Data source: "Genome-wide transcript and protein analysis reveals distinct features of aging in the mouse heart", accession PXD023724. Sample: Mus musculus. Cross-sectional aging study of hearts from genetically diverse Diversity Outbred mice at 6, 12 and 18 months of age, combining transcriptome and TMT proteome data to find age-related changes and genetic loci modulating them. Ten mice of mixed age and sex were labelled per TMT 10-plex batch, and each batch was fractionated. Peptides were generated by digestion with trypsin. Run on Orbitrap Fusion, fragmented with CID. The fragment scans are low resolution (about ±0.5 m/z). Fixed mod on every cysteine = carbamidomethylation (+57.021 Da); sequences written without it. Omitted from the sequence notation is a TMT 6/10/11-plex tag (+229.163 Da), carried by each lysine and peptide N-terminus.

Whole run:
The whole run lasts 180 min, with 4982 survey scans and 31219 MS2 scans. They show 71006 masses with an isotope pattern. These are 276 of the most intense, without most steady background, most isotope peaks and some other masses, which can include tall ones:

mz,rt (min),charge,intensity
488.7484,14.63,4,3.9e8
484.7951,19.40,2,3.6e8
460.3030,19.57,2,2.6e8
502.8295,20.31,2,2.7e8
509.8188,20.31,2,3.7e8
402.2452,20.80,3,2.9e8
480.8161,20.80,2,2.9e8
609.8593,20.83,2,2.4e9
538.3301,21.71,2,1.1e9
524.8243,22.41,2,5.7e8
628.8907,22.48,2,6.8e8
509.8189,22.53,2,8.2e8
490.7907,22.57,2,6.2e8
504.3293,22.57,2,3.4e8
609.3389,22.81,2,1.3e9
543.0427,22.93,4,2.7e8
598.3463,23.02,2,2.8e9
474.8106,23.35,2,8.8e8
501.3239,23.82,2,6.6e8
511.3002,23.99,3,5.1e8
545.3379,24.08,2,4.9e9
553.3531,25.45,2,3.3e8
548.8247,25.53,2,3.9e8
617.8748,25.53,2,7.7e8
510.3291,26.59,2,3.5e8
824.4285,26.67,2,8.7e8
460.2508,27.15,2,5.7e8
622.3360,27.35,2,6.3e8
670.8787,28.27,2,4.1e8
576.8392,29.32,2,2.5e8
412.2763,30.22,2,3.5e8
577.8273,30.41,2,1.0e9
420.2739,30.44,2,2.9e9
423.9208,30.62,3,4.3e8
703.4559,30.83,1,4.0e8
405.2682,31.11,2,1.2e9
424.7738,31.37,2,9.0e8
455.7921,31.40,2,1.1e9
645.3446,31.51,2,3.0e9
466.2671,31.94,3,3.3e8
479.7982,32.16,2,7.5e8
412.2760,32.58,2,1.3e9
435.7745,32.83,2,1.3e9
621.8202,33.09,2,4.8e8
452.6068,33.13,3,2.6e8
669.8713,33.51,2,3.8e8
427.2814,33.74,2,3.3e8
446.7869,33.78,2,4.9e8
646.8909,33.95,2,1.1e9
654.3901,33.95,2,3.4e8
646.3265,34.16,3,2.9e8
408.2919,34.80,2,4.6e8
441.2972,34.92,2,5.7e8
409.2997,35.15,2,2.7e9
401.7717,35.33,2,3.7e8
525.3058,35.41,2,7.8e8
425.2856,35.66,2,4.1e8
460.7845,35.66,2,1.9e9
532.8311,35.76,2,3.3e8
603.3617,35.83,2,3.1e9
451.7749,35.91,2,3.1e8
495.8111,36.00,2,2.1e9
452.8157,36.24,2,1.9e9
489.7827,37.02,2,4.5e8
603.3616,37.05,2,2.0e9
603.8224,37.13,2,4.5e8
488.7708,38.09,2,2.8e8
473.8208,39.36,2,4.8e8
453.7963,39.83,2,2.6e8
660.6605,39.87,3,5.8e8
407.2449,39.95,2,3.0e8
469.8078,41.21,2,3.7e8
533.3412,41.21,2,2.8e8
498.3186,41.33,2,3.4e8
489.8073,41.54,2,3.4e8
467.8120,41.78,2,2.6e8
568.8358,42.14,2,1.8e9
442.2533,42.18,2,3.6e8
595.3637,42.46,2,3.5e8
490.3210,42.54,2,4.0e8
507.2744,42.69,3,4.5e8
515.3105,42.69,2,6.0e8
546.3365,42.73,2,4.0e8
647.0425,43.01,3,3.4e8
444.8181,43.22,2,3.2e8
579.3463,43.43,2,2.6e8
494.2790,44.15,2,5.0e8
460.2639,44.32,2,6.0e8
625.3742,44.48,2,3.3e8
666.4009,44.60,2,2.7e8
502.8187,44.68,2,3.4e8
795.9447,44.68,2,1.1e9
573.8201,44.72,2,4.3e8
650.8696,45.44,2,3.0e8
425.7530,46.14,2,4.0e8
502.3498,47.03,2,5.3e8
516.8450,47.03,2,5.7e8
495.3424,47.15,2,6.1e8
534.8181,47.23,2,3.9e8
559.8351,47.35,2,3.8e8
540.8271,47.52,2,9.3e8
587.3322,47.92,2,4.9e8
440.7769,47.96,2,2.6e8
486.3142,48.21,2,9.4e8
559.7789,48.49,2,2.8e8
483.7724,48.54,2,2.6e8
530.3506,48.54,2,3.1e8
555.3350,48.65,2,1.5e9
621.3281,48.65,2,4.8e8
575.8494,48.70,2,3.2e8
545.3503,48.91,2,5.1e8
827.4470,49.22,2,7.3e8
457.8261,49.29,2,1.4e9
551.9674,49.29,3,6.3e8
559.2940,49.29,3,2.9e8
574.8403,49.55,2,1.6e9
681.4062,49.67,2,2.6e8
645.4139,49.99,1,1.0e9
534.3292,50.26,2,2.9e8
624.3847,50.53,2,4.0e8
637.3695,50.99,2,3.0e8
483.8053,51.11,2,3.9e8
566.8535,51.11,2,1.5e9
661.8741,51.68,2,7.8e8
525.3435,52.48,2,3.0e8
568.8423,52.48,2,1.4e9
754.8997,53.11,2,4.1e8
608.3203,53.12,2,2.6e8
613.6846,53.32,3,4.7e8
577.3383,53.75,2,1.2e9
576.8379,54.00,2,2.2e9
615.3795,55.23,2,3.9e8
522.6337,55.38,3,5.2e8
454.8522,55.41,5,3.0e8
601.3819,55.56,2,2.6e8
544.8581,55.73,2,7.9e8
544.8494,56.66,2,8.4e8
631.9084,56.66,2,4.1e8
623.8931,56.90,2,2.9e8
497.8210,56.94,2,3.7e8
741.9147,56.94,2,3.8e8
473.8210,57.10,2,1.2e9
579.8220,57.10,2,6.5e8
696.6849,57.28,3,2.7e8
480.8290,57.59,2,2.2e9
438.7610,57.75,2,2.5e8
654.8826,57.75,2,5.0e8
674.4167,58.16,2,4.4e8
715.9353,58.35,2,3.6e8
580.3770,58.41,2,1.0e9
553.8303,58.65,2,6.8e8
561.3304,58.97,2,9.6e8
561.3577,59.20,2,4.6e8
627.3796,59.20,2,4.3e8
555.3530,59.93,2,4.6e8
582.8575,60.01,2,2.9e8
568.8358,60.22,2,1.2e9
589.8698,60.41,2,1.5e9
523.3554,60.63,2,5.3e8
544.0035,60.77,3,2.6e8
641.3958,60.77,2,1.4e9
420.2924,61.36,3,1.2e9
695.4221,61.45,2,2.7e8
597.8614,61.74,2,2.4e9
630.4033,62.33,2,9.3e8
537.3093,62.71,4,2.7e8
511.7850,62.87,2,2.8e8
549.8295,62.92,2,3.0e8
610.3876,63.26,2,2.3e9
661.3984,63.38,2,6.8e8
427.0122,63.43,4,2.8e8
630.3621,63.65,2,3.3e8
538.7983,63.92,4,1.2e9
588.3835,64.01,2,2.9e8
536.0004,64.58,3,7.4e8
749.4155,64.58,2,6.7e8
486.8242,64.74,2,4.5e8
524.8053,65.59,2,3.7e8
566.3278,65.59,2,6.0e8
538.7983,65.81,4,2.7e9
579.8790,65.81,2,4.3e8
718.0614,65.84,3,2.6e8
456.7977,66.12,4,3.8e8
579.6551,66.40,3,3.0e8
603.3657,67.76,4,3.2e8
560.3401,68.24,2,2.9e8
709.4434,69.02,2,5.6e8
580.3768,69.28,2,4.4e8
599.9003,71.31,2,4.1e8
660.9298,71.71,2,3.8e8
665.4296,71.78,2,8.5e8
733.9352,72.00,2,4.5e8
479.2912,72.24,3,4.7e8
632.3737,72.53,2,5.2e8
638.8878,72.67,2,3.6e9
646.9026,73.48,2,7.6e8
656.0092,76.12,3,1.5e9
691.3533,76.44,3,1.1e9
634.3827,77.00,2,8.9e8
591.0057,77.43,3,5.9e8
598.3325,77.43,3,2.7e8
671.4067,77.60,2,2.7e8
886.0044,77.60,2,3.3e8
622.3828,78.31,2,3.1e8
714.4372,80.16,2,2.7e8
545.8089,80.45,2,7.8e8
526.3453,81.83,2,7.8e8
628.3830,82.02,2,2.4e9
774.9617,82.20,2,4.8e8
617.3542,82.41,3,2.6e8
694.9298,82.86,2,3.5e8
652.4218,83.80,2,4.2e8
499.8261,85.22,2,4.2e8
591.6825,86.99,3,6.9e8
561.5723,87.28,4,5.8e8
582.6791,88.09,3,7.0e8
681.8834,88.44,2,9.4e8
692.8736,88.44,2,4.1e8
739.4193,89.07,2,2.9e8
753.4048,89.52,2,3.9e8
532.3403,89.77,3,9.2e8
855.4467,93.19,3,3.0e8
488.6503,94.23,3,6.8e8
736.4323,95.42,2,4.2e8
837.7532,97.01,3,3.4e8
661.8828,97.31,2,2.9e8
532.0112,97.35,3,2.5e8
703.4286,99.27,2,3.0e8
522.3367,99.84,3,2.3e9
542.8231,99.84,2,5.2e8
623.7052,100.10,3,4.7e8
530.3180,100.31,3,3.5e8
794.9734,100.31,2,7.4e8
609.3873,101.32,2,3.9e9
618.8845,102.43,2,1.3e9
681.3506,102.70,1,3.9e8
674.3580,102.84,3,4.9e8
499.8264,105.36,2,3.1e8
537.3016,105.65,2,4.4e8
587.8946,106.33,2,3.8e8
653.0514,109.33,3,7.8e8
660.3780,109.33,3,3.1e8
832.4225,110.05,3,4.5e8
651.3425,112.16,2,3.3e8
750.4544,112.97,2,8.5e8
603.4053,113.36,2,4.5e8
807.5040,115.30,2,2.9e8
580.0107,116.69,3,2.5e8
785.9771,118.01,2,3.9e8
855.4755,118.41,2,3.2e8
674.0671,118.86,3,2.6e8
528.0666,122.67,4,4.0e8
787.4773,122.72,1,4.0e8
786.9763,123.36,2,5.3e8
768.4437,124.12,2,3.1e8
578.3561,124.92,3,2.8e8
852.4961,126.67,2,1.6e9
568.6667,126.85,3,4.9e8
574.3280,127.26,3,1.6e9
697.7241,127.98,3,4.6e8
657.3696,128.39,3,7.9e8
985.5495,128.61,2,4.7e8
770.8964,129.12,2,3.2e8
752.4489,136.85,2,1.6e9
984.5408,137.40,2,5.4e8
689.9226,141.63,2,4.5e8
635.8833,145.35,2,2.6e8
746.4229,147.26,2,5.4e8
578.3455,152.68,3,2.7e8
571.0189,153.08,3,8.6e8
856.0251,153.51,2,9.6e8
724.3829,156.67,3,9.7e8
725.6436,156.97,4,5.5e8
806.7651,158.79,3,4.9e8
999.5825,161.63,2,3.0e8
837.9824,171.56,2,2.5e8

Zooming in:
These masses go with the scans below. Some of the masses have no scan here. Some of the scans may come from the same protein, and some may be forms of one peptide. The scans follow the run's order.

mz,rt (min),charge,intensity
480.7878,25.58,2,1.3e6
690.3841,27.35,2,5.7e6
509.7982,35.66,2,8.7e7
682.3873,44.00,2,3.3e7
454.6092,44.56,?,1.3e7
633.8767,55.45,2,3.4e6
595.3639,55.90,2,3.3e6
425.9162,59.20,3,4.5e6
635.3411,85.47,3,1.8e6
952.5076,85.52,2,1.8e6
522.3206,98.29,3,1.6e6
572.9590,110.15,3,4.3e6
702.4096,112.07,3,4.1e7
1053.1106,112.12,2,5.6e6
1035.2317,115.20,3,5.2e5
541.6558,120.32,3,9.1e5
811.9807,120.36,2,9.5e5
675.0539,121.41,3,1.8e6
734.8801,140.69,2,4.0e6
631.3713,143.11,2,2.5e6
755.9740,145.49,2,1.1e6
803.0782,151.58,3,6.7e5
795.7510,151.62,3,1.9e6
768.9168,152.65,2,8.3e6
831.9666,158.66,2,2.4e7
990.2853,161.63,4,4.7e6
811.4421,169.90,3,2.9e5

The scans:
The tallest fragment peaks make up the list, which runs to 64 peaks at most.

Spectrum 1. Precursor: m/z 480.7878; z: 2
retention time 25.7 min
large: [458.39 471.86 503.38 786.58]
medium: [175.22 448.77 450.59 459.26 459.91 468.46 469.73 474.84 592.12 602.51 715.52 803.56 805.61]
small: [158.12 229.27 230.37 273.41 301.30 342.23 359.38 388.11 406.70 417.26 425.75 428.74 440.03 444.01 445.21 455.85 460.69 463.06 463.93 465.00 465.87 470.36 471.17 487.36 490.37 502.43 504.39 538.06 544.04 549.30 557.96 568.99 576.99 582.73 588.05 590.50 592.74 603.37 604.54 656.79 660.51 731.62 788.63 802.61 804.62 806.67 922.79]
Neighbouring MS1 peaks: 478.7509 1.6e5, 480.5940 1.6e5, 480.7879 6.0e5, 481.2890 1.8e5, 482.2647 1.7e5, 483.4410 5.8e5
Labelled peaks: 175.22 -> y1; 229.27 -> y2-NH3; 273.41 -> a1; 301.30 -> b1; 359.38 -> y3; 458.39 -> y4; 459.26 -> y4 M+1; 471.86 -> parent-H2O(2+); 503.38 -> b3; 504.39 -> b3 M+1; 602.51 -> b4; 603.37 -> b4 M+1; 660.51 -> y6; 715.52 -> b5; 786.58 -> b6
Sequences that fit:
- ASDVLAR (fairly high)

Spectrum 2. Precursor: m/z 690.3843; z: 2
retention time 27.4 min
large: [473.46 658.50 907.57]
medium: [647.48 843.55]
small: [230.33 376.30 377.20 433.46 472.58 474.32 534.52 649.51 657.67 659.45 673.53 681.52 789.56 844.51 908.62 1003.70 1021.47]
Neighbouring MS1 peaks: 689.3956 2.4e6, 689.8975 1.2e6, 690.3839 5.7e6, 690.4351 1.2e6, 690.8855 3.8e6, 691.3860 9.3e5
Labelled peaks: 472.58 -> b2-H2O; 473.46 -> y2; 474.32 -> y2 M+1; 789.56 -> y6; 907.57 -> b7; 908.62 -> b7 M+1; 1003.70 -> y8
Sequences that fit:
- M(ox)LTGSGDPK (high)

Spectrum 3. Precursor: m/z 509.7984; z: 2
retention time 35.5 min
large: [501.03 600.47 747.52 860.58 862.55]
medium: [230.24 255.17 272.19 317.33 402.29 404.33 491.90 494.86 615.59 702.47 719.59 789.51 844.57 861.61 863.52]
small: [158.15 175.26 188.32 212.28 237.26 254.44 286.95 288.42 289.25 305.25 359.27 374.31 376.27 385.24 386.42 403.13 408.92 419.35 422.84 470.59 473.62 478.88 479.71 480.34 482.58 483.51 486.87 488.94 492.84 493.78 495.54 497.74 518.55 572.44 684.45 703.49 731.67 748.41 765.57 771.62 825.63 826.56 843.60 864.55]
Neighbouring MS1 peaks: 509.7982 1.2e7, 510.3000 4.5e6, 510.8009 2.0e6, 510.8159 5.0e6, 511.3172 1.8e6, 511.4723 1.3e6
Labelled peaks: 175.26 -> y1; 272.19 -> y2; 289.25 -> a1; 317.33 -> b1; 376.27 -> a2; 386.42 -> b2-H2O; 402.29 -> y3-NH3; 403.13 -> y3-NH3 M+1; 404.33 -> b2; 419.35 -> y3; 501.03 -> parent-H2O(2+); 572.44 -> a4; 600.47 -> b4; 615.59 -> y5; 702.47 -> y6; 703.49 -> y6 M+1; 747.52 -> b5; 748.41 -> b5 M+1; 844.57 -> b6
Sequences that fit:
- SSPVFPR (high)

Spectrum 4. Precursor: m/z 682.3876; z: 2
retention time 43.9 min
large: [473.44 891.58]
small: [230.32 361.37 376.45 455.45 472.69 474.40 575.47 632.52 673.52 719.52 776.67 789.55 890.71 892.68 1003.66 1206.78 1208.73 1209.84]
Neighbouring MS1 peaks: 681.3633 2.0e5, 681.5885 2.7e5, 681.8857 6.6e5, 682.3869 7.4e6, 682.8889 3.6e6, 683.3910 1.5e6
Compared with scan 2, this peptide measures about 15.99 Da lighter. Recurring here: scan 2's y2, y6 and y8. Shifted by that mass: that scan's b7 to 891.58.
Labelled peaks: 361.37 -> b1; 376.45 -> y1; 455.45 -> y2-H2O; 473.44 -> y2; 474.40 -> b2; 575.47 -> b3; 632.52 -> b4; 673.52 -> parent-H2O(2+); 719.52 -> b5; 789.55 -> y6; 890.71 -> y7; 891.58 -> b7; 892.68 -> b7 M+1; 1003.66 -> y8
Sequences that fit:
- MLTGSGDPK (high)

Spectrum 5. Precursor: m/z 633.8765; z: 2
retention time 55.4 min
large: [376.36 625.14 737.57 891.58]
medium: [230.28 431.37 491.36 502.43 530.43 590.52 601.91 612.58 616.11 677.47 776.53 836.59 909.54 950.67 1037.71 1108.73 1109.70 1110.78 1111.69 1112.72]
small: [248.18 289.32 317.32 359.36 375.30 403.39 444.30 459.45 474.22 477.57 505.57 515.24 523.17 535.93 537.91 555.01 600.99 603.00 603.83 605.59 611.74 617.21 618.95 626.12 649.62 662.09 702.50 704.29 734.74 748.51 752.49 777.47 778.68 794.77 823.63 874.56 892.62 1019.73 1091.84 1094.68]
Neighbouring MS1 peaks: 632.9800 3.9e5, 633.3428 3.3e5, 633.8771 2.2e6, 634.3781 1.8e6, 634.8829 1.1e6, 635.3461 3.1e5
Labelled peaks: 289.32 -> a1; 317.32 -> b1; 359.36 -> y1-NH3; 376.36 -> y1; 403.39 -> a2; 431.37 -> b2; 491.36 -> y2; 502.43 -> a3; 530.43 -> b3; 590.52 -> y3; 625.14 -> parent-H2O(2+); 677.47 -> b4; 737.57 -> y4; 748.51 -> a5; 776.53 -> b5; 777.47 -> b5 M+1; 836.59 -> y5; 874.56 -> b6-NH3; 891.58 -> b6; 892.62 -> b6 M+1; 950.67 -> y6
Sequences that fit:
- SNVFVDK (high)

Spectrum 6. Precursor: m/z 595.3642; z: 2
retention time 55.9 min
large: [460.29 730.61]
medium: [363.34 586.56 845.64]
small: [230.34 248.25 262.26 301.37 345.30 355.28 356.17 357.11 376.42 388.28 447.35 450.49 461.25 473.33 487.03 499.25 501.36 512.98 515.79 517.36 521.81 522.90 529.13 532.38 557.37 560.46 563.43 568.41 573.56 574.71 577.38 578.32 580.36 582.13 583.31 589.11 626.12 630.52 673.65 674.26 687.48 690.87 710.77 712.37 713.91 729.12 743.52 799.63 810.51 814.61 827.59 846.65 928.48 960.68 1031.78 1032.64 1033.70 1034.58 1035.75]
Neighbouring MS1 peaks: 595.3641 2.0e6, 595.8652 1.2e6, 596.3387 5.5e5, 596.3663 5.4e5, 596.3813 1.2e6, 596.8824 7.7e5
Labelled peaks: 345.30 -> b1; 376.42 -> y1; 447.35 -> y2; 460.29 -> b2; 461.25 -> b2 M+1; 517.36 -> b3; 560.46 -> y3; 586.56 -> parent-H2O(2+); 630.52 -> b4; 730.61 -> y5; 814.61 -> b6; 845.64 -> y6; 846.65 -> y6 M+1
Sequences that fit:
- DDGILAK (high)

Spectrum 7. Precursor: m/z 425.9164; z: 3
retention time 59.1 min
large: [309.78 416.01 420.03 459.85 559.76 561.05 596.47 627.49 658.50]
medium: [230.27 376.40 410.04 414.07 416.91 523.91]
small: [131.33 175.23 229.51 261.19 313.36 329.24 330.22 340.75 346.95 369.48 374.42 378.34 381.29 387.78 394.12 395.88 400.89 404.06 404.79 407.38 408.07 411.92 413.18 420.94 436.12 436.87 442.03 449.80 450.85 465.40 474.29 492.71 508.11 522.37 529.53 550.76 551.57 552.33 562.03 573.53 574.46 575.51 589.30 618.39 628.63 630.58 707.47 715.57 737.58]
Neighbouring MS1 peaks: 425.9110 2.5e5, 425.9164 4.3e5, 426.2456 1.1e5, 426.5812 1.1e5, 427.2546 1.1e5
Labelled peaks: 374.42 -> y4(2+); 376.40 -> y1; 410.04 -> y5(2+); 420.03 -> parent-H2O(3+); 450.85 -> b6(2+); 474.29 -> y6(2+)
Sequences that fit:
- VEAQENK (low)

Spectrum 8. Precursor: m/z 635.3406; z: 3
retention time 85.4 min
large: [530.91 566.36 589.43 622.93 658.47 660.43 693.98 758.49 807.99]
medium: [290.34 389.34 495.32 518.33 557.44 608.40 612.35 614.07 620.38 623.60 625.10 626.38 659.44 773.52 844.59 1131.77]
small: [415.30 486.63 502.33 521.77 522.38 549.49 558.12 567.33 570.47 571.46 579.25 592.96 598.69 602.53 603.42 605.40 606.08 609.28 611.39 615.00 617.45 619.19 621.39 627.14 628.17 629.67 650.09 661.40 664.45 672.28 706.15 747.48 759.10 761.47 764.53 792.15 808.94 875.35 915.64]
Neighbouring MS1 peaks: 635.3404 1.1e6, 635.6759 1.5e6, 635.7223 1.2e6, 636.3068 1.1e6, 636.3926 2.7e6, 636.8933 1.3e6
Labelled peaks: 290.34 -> y2; 389.34 -> y3; 518.33 -> y4; 530.91 -> b7(2+); 557.44 -> b8-H2O(2+); 566.36 -> b8(2+); 589.43 -> y5; 614.07 -> b9-H2O(2+); 622.93 -> b9(2+); 658.47 -> b10(2+); 660.43 -> y6; 661.40 -> y6 M+1; 693.98 -> b11(2+); 747.48 -> b4; 758.49 -> b12(2+); 764.53 -> y14(2+); 773.52 -> y7; 807.99 -> b13(2+); 844.59 -> y8; 915.64 -> y9; 1131.77 -> b8
Sequences that fit:
- FLEQQNAALAAEVN(deam)R (high)

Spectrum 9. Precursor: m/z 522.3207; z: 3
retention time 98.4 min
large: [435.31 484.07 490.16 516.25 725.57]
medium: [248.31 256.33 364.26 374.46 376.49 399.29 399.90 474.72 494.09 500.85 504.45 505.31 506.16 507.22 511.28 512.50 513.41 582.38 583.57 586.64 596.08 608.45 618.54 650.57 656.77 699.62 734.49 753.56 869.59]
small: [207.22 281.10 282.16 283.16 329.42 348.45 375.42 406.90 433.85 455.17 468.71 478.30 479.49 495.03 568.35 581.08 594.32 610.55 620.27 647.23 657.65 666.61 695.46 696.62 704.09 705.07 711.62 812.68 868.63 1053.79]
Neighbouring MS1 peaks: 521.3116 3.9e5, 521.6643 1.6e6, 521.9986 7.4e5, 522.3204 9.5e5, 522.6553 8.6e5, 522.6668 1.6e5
Labelled peaks: no ion series assigned
Sequences that fit: no reliable match

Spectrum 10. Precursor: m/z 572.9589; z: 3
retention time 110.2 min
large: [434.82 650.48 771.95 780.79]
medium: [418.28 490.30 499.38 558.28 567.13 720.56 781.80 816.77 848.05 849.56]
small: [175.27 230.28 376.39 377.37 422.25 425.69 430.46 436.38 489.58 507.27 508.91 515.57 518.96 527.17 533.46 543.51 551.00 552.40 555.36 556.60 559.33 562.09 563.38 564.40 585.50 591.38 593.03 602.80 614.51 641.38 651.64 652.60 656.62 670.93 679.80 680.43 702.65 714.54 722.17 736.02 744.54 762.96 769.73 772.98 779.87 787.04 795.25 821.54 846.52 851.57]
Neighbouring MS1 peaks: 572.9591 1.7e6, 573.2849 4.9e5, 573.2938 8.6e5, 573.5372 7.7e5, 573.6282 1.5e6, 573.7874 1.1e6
Labelled peaks: 175.27 -> y1; 418.28 -> y3; 434.82 -> y7(2+); 490.30 -> b2 or y8-H2O(2+); 499.38 -> y8(2+); 567.13 -> parent-H2O(3+); 591.38 -> b3; 650.48 -> b9(2+); 670.93 -> y11(2+); 720.56 -> b4; 771.95 -> b11(2+); 849.56 -> b5
Sequences that fit:
- FLTEELSLDQDR plus a sodium ion in place of a proton (+21.982 Da), site not determined (fairly high)

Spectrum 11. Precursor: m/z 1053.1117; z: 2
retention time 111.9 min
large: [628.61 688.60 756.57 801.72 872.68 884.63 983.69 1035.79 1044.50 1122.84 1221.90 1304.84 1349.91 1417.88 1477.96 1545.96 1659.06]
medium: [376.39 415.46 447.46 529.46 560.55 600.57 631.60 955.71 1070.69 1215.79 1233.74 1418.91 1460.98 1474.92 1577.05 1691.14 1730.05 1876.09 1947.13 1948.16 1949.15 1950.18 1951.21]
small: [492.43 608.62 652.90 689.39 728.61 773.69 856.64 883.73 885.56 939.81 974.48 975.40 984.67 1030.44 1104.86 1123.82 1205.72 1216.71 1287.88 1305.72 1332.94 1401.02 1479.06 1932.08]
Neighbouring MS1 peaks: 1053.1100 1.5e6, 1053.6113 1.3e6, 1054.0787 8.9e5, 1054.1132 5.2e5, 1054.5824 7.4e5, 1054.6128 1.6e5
Labelled peaks: 376.39 -> y1; 415.46 -> b2; 447.46 -> y2; 529.46 -> b3; 560.55 -> y3; 600.57 -> a4; 628.61 -> b4; 631.60 -> y4; 688.60 -> y5; 728.61 -> a5; 756.57 -> b5; 801.72 -> y6; 856.64 -> a6; 872.68 -> y7; 884.63 -> b6; 885.56 -> b6 M+1; 955.71 -> a7; 983.69 -> b7; 984.67 -> b7 M+1; 1035.79 -> y8; 1044.50 -> parent-H2O(2+); 1070.69 -> b8; 1104.86 -> y9-H2O; 1122.84 -> y9; 1123.82 -> y9 M+1; 1205.72 -> a9; 1215.79 -> b9-H2O; 1221.90 -> y10; 1233.74 -> b9; 1287.88 -> b10-NH3; 1304.84 -> b10; 1305.72 -> b10 M+1; 1332.94 -> y11-NH3; 1349.91 -> y11; 1401.02 -> b11-NH3; 1417.88 -> b11; 1418.91 -> b11 M+1; 1460.98 -> y12-NH3; 1474.92 -> b12; 1477.96 -> y12; 1479.06 -> y12 M+1; 1545.96 -> b13; 1577.05 -> y13; 1659.06 -> b14; 1691.14 -> y14; 1730.05 -> b15
Sequences that fit:
- GQNVQQVSYAIGALAK (high)

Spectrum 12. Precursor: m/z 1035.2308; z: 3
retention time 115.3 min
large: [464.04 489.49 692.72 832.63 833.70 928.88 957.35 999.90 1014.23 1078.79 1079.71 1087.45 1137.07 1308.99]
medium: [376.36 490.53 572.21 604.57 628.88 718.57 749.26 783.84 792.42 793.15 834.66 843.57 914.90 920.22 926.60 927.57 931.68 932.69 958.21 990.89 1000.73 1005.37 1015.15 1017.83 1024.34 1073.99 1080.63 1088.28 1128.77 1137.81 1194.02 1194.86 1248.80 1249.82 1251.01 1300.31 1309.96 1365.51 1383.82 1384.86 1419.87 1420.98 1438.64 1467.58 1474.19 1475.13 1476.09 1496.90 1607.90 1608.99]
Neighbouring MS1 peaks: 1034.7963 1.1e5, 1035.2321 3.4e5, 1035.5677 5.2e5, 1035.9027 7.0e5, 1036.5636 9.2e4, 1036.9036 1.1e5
Labelled peaks: 376.36 -> y1; 464.04 -> b6(2+); 489.49 -> y2; 490.53 -> y2 M+1; 572.21 -> b8(2+); 604.57 -> y3; 692.72 -> b10(2+); 718.57 -> y4; 749.26 -> b11(2+); 792.42 -> b12(2+); 832.63 -> y5; 833.70 -> y5 M+1; 926.60 -> b6; 928.88 -> b15(2+); 931.68 -> y6; 957.35 -> b16(2+); 1078.79 -> y7; 1079.71 -> y7 M+1; 1087.45 -> b18(2+); 1137.07 -> b19(2+); 1194.02 -> b20(2+); 1248.80 -> y9; 1383.82 -> b10; 1419.87 -> y11; 1496.90 -> b11; 1607.90 -> y13; 1608.99 -> y13 M+1
Sequences that fit:
- TLNRPDSELQLSTGNGLFVNNDLK (high)

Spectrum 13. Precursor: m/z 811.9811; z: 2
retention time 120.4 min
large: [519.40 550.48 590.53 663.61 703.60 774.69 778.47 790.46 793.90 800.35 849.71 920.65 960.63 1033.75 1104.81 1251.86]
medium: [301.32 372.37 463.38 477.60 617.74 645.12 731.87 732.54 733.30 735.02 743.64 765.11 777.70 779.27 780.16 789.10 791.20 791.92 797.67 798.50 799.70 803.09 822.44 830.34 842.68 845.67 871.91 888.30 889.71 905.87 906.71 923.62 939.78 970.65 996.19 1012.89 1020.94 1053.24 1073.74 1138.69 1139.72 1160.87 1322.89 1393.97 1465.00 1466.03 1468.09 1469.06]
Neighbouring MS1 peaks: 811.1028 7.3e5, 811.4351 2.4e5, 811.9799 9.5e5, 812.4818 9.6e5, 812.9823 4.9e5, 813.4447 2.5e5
Labelled peaks: 301.32 -> b1; 372.37 -> b2; 463.38 -> y2; 519.40 -> b3; 550.48 -> y3; 590.53 -> b4; 663.61 -> y4; 703.60 -> b5; 774.69 -> b6; 778.47 -> y5; 803.09 -> parent-H2O(2+); 845.67 -> b7; 849.71 -> y6; 920.65 -> y7; 960.63 -> b8; 1033.75 -> y8; 1073.74 -> b9; 1104.81 -> y9; 1160.87 -> b10; 1251.86 -> y10; 1322.89 -> y11
Sequences that fit:
- AAFALAADISSK (high)

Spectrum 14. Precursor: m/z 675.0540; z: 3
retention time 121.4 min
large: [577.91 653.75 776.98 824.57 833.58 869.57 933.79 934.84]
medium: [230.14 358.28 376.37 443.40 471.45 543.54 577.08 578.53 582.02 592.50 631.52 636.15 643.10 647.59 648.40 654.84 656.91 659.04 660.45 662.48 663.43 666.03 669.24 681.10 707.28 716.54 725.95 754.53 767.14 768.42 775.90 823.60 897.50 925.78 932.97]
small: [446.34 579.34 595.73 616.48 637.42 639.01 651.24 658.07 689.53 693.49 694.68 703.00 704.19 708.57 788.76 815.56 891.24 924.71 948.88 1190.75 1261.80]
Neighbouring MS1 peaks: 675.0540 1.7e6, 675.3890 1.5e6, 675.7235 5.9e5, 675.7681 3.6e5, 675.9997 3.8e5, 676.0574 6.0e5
Labelled peaks: 358.28 -> b1; 376.37 -> y1; 443.40 -> a2; 446.34 -> b6(2+); 471.45 -> b2; 592.50 -> y3; 631.52 -> b10(2+); 637.42 -> b4-H2O; 663.43 -> y4; 669.24 -> parent-H2O(3+); 681.10 -> b11(2+); 716.54 -> b12(2+); 754.53 -> b5; 767.14 -> b13(2+); 776.98 -> y13(2+); 824.57 -> b14(2+); 833.58 -> y6; 1190.75 -> b9; 1261.80 -> b10
Sequences that fit:
- QLPSVDISVAVATDK and a sodium ion in place of a proton (+21.982 Da), position not fixed by the fragments (fairly high)

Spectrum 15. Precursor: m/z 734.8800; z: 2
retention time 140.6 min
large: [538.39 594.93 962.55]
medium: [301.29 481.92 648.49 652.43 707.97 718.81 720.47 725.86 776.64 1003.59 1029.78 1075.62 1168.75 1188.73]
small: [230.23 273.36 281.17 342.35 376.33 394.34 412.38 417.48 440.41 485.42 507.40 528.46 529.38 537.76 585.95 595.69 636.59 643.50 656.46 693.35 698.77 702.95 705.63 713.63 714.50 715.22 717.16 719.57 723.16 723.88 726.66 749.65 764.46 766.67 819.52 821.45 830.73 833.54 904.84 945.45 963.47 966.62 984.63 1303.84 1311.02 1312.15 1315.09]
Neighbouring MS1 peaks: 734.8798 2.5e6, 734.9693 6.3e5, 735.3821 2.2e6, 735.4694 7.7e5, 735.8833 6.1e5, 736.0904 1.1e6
Labelled peaks: 273.36 -> a1; 281.17 -> y2; 301.29 -> b1; 376.33 -> y3-H2O; 394.34 -> y3; 485.42 -> b3; 507.40 -> y4; 648.49 -> b4; 705.63 -> b5; 725.86 -> parent-H2O(2+); 764.46 -> y7; 776.64 -> b6; 821.45 -> y8; 833.54 -> b7; 962.55 -> b8; 963.47 -> b8 M+1; 966.62 -> y9-H2O; 984.63 -> y9; 1075.62 -> b9; 1168.75 -> y11; 1188.73 -> b10; 1303.84 -> b11
Sequences that fit:
- APSYGAGELLDF (high)

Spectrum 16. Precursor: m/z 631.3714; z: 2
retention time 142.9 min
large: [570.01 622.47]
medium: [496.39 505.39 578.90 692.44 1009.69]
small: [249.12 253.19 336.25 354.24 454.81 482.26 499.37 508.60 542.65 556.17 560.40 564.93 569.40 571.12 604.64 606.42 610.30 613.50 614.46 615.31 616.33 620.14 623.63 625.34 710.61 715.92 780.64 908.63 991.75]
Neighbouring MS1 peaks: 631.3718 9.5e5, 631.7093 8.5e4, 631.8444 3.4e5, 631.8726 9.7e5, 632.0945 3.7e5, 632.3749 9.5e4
Labelled peaks: 253.19 -> y2; 354.24 -> y3; 482.26 -> y4; 622.47 -> parent-H2O(2+); 692.44 -> y6; 780.64 -> b5; 908.63 -> b6; 991.75 -> b7-H2O; 1009.69 -> b7
Sequences that fit:
- INLPIQTFS (high)

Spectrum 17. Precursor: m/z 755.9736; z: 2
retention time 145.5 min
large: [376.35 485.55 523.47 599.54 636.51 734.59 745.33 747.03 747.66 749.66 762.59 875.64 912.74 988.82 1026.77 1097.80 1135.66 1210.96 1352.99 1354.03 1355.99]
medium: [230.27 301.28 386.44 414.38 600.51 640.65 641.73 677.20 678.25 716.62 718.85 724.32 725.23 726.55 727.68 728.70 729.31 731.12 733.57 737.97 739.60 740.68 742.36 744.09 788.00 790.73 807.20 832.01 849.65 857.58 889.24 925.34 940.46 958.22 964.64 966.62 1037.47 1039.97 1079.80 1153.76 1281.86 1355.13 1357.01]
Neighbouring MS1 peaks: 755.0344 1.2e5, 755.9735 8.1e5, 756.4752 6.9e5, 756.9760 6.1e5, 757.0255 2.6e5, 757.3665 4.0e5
Labelled peaks: 301.28 -> b1; 376.35 -> y1; 386.44 -> a2; 414.38 -> b2; 485.55 -> b3; 523.47 -> y2; 599.54 -> b4; 600.51 -> b4 M+1; 636.51 -> y3; 747.03 -> parent-H2O(2+); 749.66 -> y4; 762.59 -> b5; 857.58 -> b6-H2O; 875.64 -> b6; 912.74 -> y5; 988.82 -> b7; 1026.77 -> y6; 1079.80 -> y7-H2O; 1097.80 -> y7; 1210.96 -> y8
Sequences that fit:
- ALANYILFK (high)

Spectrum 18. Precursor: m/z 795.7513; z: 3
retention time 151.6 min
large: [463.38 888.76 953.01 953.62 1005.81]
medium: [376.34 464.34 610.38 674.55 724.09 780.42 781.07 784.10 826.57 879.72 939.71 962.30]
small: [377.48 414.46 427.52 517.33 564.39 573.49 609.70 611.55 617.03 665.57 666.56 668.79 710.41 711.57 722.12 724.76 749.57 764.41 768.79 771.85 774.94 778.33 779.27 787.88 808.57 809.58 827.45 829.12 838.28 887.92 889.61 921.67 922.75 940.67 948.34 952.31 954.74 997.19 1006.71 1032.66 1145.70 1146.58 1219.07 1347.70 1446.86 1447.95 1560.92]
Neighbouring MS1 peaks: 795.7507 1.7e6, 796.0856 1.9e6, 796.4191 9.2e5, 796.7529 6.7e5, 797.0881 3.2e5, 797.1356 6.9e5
Labelled peaks: 376.34 -> y1; 377.48 -> y1 M+1; 414.46 -> b2; 463.38 -> y2; 464.34 -> y2 M+1; 564.39 -> b8-H2O(2+); 573.49 -> b8(2+); 610.38 -> y3; 611.55 -> y3 M+1; 617.03 -> b9(2+); 665.57 -> b10-H2O(2+); 674.55 -> b10(2+); 711.57 -> y4; 724.09 -> b11(2+); 780.42 -> b12(2+); 808.57 -> y5-H2O; 826.57 -> y5; 827.45 -> y5 M+1; 829.12 -> b13-H2O(2+); 879.72 -> b14-H2O(2+); 888.76 -> b14(2+); 921.67 -> y6-H2O; 939.71 -> y6; 940.67 -> y6 M+1; 953.01 -> b15-H2O(2+); 962.30 -> b15(2+); 1005.81 -> b16(2+); 1032.66 -> b7; 1145.70 -> b8; 1146.58 -> b8 M+1; 1347.70 -> b10; 1446.86 -> b11; 1447.95 -> b11 M+1
Sequences that fit:
- LAQECNSLSDVLDTFSK (high)

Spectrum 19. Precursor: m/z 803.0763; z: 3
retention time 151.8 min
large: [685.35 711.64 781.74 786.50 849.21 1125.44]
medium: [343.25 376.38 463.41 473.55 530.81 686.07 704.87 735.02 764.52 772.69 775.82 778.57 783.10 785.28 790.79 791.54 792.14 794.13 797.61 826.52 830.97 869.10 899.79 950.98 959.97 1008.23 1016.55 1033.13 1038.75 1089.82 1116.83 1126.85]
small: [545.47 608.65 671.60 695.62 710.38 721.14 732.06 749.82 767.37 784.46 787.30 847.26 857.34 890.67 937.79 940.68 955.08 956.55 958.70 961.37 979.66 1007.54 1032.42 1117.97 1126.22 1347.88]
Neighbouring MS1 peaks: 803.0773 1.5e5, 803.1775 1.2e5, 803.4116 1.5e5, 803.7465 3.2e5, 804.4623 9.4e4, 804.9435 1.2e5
Labelled peaks: no ion series assigned
Sequences that fit: no confident match

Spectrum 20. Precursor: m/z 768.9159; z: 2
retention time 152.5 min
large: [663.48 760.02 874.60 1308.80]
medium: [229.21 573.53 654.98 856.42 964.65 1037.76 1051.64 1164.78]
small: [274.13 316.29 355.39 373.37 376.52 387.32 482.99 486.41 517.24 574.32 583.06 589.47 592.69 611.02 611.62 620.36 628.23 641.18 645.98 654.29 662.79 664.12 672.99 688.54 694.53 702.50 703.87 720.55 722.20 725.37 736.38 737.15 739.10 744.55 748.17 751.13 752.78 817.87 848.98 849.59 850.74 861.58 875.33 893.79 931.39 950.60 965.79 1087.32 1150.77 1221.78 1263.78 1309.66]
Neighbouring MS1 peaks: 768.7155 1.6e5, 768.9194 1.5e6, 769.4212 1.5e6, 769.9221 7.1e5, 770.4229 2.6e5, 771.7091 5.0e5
Labelled peaks: 229.21 -> y2; 316.29 -> y3; 355.39 -> y4-H2O; 373.37 -> y4; 486.41 -> y5; 573.53 -> y6; 663.48 -> b5; 702.50 -> y7-H2O; 720.55 -> y7; 760.02 -> parent-H2O(2+); 874.60 -> y9; 964.65 -> b8; 965.79 -> b8 M+1; 1051.64 -> b9; 1164.78 -> b10; 1221.78 -> b11; 1308.80 -> b12; 1309.66 -> b12 M+1
Sequences that fit:
- TFGGAPGFSLGSPL (high)

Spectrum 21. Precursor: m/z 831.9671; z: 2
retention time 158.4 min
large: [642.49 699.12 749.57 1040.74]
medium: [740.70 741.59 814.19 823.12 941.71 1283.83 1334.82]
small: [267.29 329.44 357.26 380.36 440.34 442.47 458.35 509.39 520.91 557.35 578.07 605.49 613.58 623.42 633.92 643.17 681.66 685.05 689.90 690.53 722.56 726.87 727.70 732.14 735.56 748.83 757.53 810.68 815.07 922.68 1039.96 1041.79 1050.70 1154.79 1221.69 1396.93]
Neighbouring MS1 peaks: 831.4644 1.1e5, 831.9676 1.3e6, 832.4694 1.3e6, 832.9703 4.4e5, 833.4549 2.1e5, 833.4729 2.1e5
Labelled peaks: 267.29 -> y2; 329.44 -> b1; 380.36 -> y3; 442.47 -> b2; 509.39 -> y4; 623.42 -> y5; 722.56 -> y6; 741.59 -> b5; 823.12 -> parent-H2O(2+); 922.68 -> y8; 941.71 -> b7; 1040.74 -> b8; 1041.79 -> b8 M+1; 1154.79 -> b9; 1221.69 -> y11; 1283.83 -> b10; 1334.82 -> y12; 1396.93 -> b11
Sequences that fit:
- VIGNQSLVNELTF (high)

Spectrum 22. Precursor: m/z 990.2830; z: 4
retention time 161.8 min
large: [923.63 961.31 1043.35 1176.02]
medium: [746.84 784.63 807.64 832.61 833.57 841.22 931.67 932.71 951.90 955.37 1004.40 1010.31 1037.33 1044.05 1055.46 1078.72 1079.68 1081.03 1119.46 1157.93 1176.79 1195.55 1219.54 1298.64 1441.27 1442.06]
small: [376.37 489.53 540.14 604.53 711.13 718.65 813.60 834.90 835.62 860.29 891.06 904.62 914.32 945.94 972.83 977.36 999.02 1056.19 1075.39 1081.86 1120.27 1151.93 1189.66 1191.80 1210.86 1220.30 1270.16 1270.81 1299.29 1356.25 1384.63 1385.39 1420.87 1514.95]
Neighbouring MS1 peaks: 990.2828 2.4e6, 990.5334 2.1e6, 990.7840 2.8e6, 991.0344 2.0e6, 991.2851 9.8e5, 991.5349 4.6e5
Compared with scan 12, this peptide measures about 854.43 Da heavier. Recurring here: scan 12's y1, y2, y3, y4, y5, y6 and y7. Moved by the same mass, divided by the ion's charge: scan 12's b6(2+) to 891.06 (b13(2+) here), b8(2+) to 999.02 (b15(2+) here), b11(2+) to 1176.02 (b18(2+) here), b12(2+) to 1219.54 (b19(2+) here).
Labelled peaks: 376.37 -> y1; 489.53 -> y2; 540.14 -> y7(2+); 604.53 -> y3; 718.65 -> y4; 746.84 -> b17(3+); 784.63 -> b18(3+); 832.61 -> y5; 891.06 -> b13(2+); 923.63 -> b23(3+); 931.67 -> y6; 932.71 -> y6 M+1; 961.31 -> b24(3+); 999.02 -> b15(2+); 1010.31 -> b25(3+); 1043.35 -> b26(3+); 1055.46 -> b16(2+); 1078.72 -> y7; 1079.68 -> y7 M+1; 1176.02 -> b18(2+); 1191.80 -> y8; 1195.55 -> y20(2+); 1210.86 -> b19-H2O(2+); 1219.54 -> b19(2+); 1298.64 -> b21(2+)
Sequences that fit:
- SFQHLLQTLN(deam)RPDSELQLSTGNGLFVNNDLK (medium)
- SFQHLLQ(deam)TLNRPDSELQLSTGNGLFVNNDLK (very low)

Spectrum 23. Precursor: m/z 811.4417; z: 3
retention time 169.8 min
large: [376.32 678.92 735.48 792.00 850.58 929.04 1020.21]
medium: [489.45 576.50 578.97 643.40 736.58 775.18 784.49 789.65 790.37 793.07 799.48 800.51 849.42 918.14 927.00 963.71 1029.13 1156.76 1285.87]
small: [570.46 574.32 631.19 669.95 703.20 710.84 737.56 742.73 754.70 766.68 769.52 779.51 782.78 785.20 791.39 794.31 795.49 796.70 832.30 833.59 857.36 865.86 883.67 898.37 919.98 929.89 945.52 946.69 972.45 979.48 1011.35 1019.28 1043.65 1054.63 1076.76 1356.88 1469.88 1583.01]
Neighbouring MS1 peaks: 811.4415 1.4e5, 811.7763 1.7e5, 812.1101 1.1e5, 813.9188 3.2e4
Labelled peaks: 376.32 -> y1; 489.45 -> y2; 576.50 -> y3; 578.97 -> b9(2+); 643.40 -> b10(2+); 669.95 -> b11-H2O(2+); 678.92 -> b11(2+); 735.48 -> b12(2+); 736.58 -> y4; 737.56 -> y4 M+1; 792.00 -> b13(2+); 833.59 -> y5-NH3; 849.42 -> b14(2+); 850.58 -> y5; 929.04 -> b15(2+); 963.71 -> y6; 1020.21 -> b17-H2O(2+); 1029.13 -> b17(2+); 1043.65 -> b8; 1076.76 -> y7; 1156.76 -> b9; 1285.87 -> b10; 1356.88 -> b11; 1469.88 -> b12; 1583.01 -> b13
Sequences that fit:
- ANPSDTLDIEALLNCSIK (high)

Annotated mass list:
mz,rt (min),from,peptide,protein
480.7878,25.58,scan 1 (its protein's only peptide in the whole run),ASDVLAR,Arhgap18 (rests on one peptide)
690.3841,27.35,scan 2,M(ox)LTGSGDPK,Uqcrh
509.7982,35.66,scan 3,SSPVFPR,Des
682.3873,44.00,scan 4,MLTGSGDPK,Uqcrh
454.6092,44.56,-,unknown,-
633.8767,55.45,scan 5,SNVFVDK,Mlf1
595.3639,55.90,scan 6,DDGILAK,Pdhx
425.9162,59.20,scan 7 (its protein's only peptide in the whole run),VEAQENK (uncertain),"Ppp1r13b, if the peptide is right (rests on one peptide)"
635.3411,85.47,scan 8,FLEQQNAALAAEVN(deam)R,Des
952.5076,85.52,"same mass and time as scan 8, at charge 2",FLEQQNAALAAEVN(deam)R,Des
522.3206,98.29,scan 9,unknown,-
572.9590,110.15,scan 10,FLTEELSLDQDR with a sodium ion in place of a proton (+21.982 Da) (unlocalised),Ddt
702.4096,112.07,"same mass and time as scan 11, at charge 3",GQNVQQVSYAIGALAK,Myh7
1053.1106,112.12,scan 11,GQNVQQVSYAIGALAK,Myh7
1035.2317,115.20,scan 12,TLNRPDSELQLSTGNGLFVNNDLK,Serpina1d (or a close relative)
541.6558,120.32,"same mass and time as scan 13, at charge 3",AAFALAADISSK,Ech1
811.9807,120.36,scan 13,AAFALAADISSK,Ech1
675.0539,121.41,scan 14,"QLPSVDISVAVATDK and a sodium ion in place of a proton (+21.982 Da), position not fixed by the fragments",Pdhx
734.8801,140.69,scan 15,APSYGAGELLDF,Des
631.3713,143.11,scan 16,INLPIQTFS,Des
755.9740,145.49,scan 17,ALANYILFK,Serpina1d (or a close relative)
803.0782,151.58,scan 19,unknown,-
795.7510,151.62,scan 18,LAQECNSLSDVLDTFSK,Fastkd2
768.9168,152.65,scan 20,TFGGAPGFSLGSPL,Des
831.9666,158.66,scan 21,VIGNQSLVNELTF,Ech1
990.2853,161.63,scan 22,SFQHLLQTLN(deam)RPDSELQLSTGNGLFVNNDLK (uncertain),"Serpina1d (or a close relative), if the peptide is right"
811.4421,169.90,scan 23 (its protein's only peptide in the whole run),ANPSDTLDIEALLNCSIK,Akap6 (rests on one peptide)

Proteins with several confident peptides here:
- Scans 3, 8, 15, 16 and 20: 5 peptides of Desmin (Des, P31001). These scans cover residues 17-37, 79-90, 127-141 and 415-423 of its 469 residues.
- Scans 6 and 14: 2 peptides of Pyruvate dehydrogenase protein X component, mitochondrial (Pdhx, Q8BKZ9). These scans cover residues 106-112 and 357-371 of its 501 residues.
- Scans 12 and 17: 2 peptides of Alpha-1-antitrypsin 1-4 (Serpina1d, Q00897). These scans cover residues 120-143 and 201-209 of its 413 residues. Each could also come from a close relative. Scan 22 may belong here too.
- Scans 13 and 21: 2 peptides of Delta(3,5)-Delta(2,4)-dienoyl-CoA isomerase, mitochondrial (Ech1, O35459). These scans cover residues 214-226 and 255-266 of its 327 residues.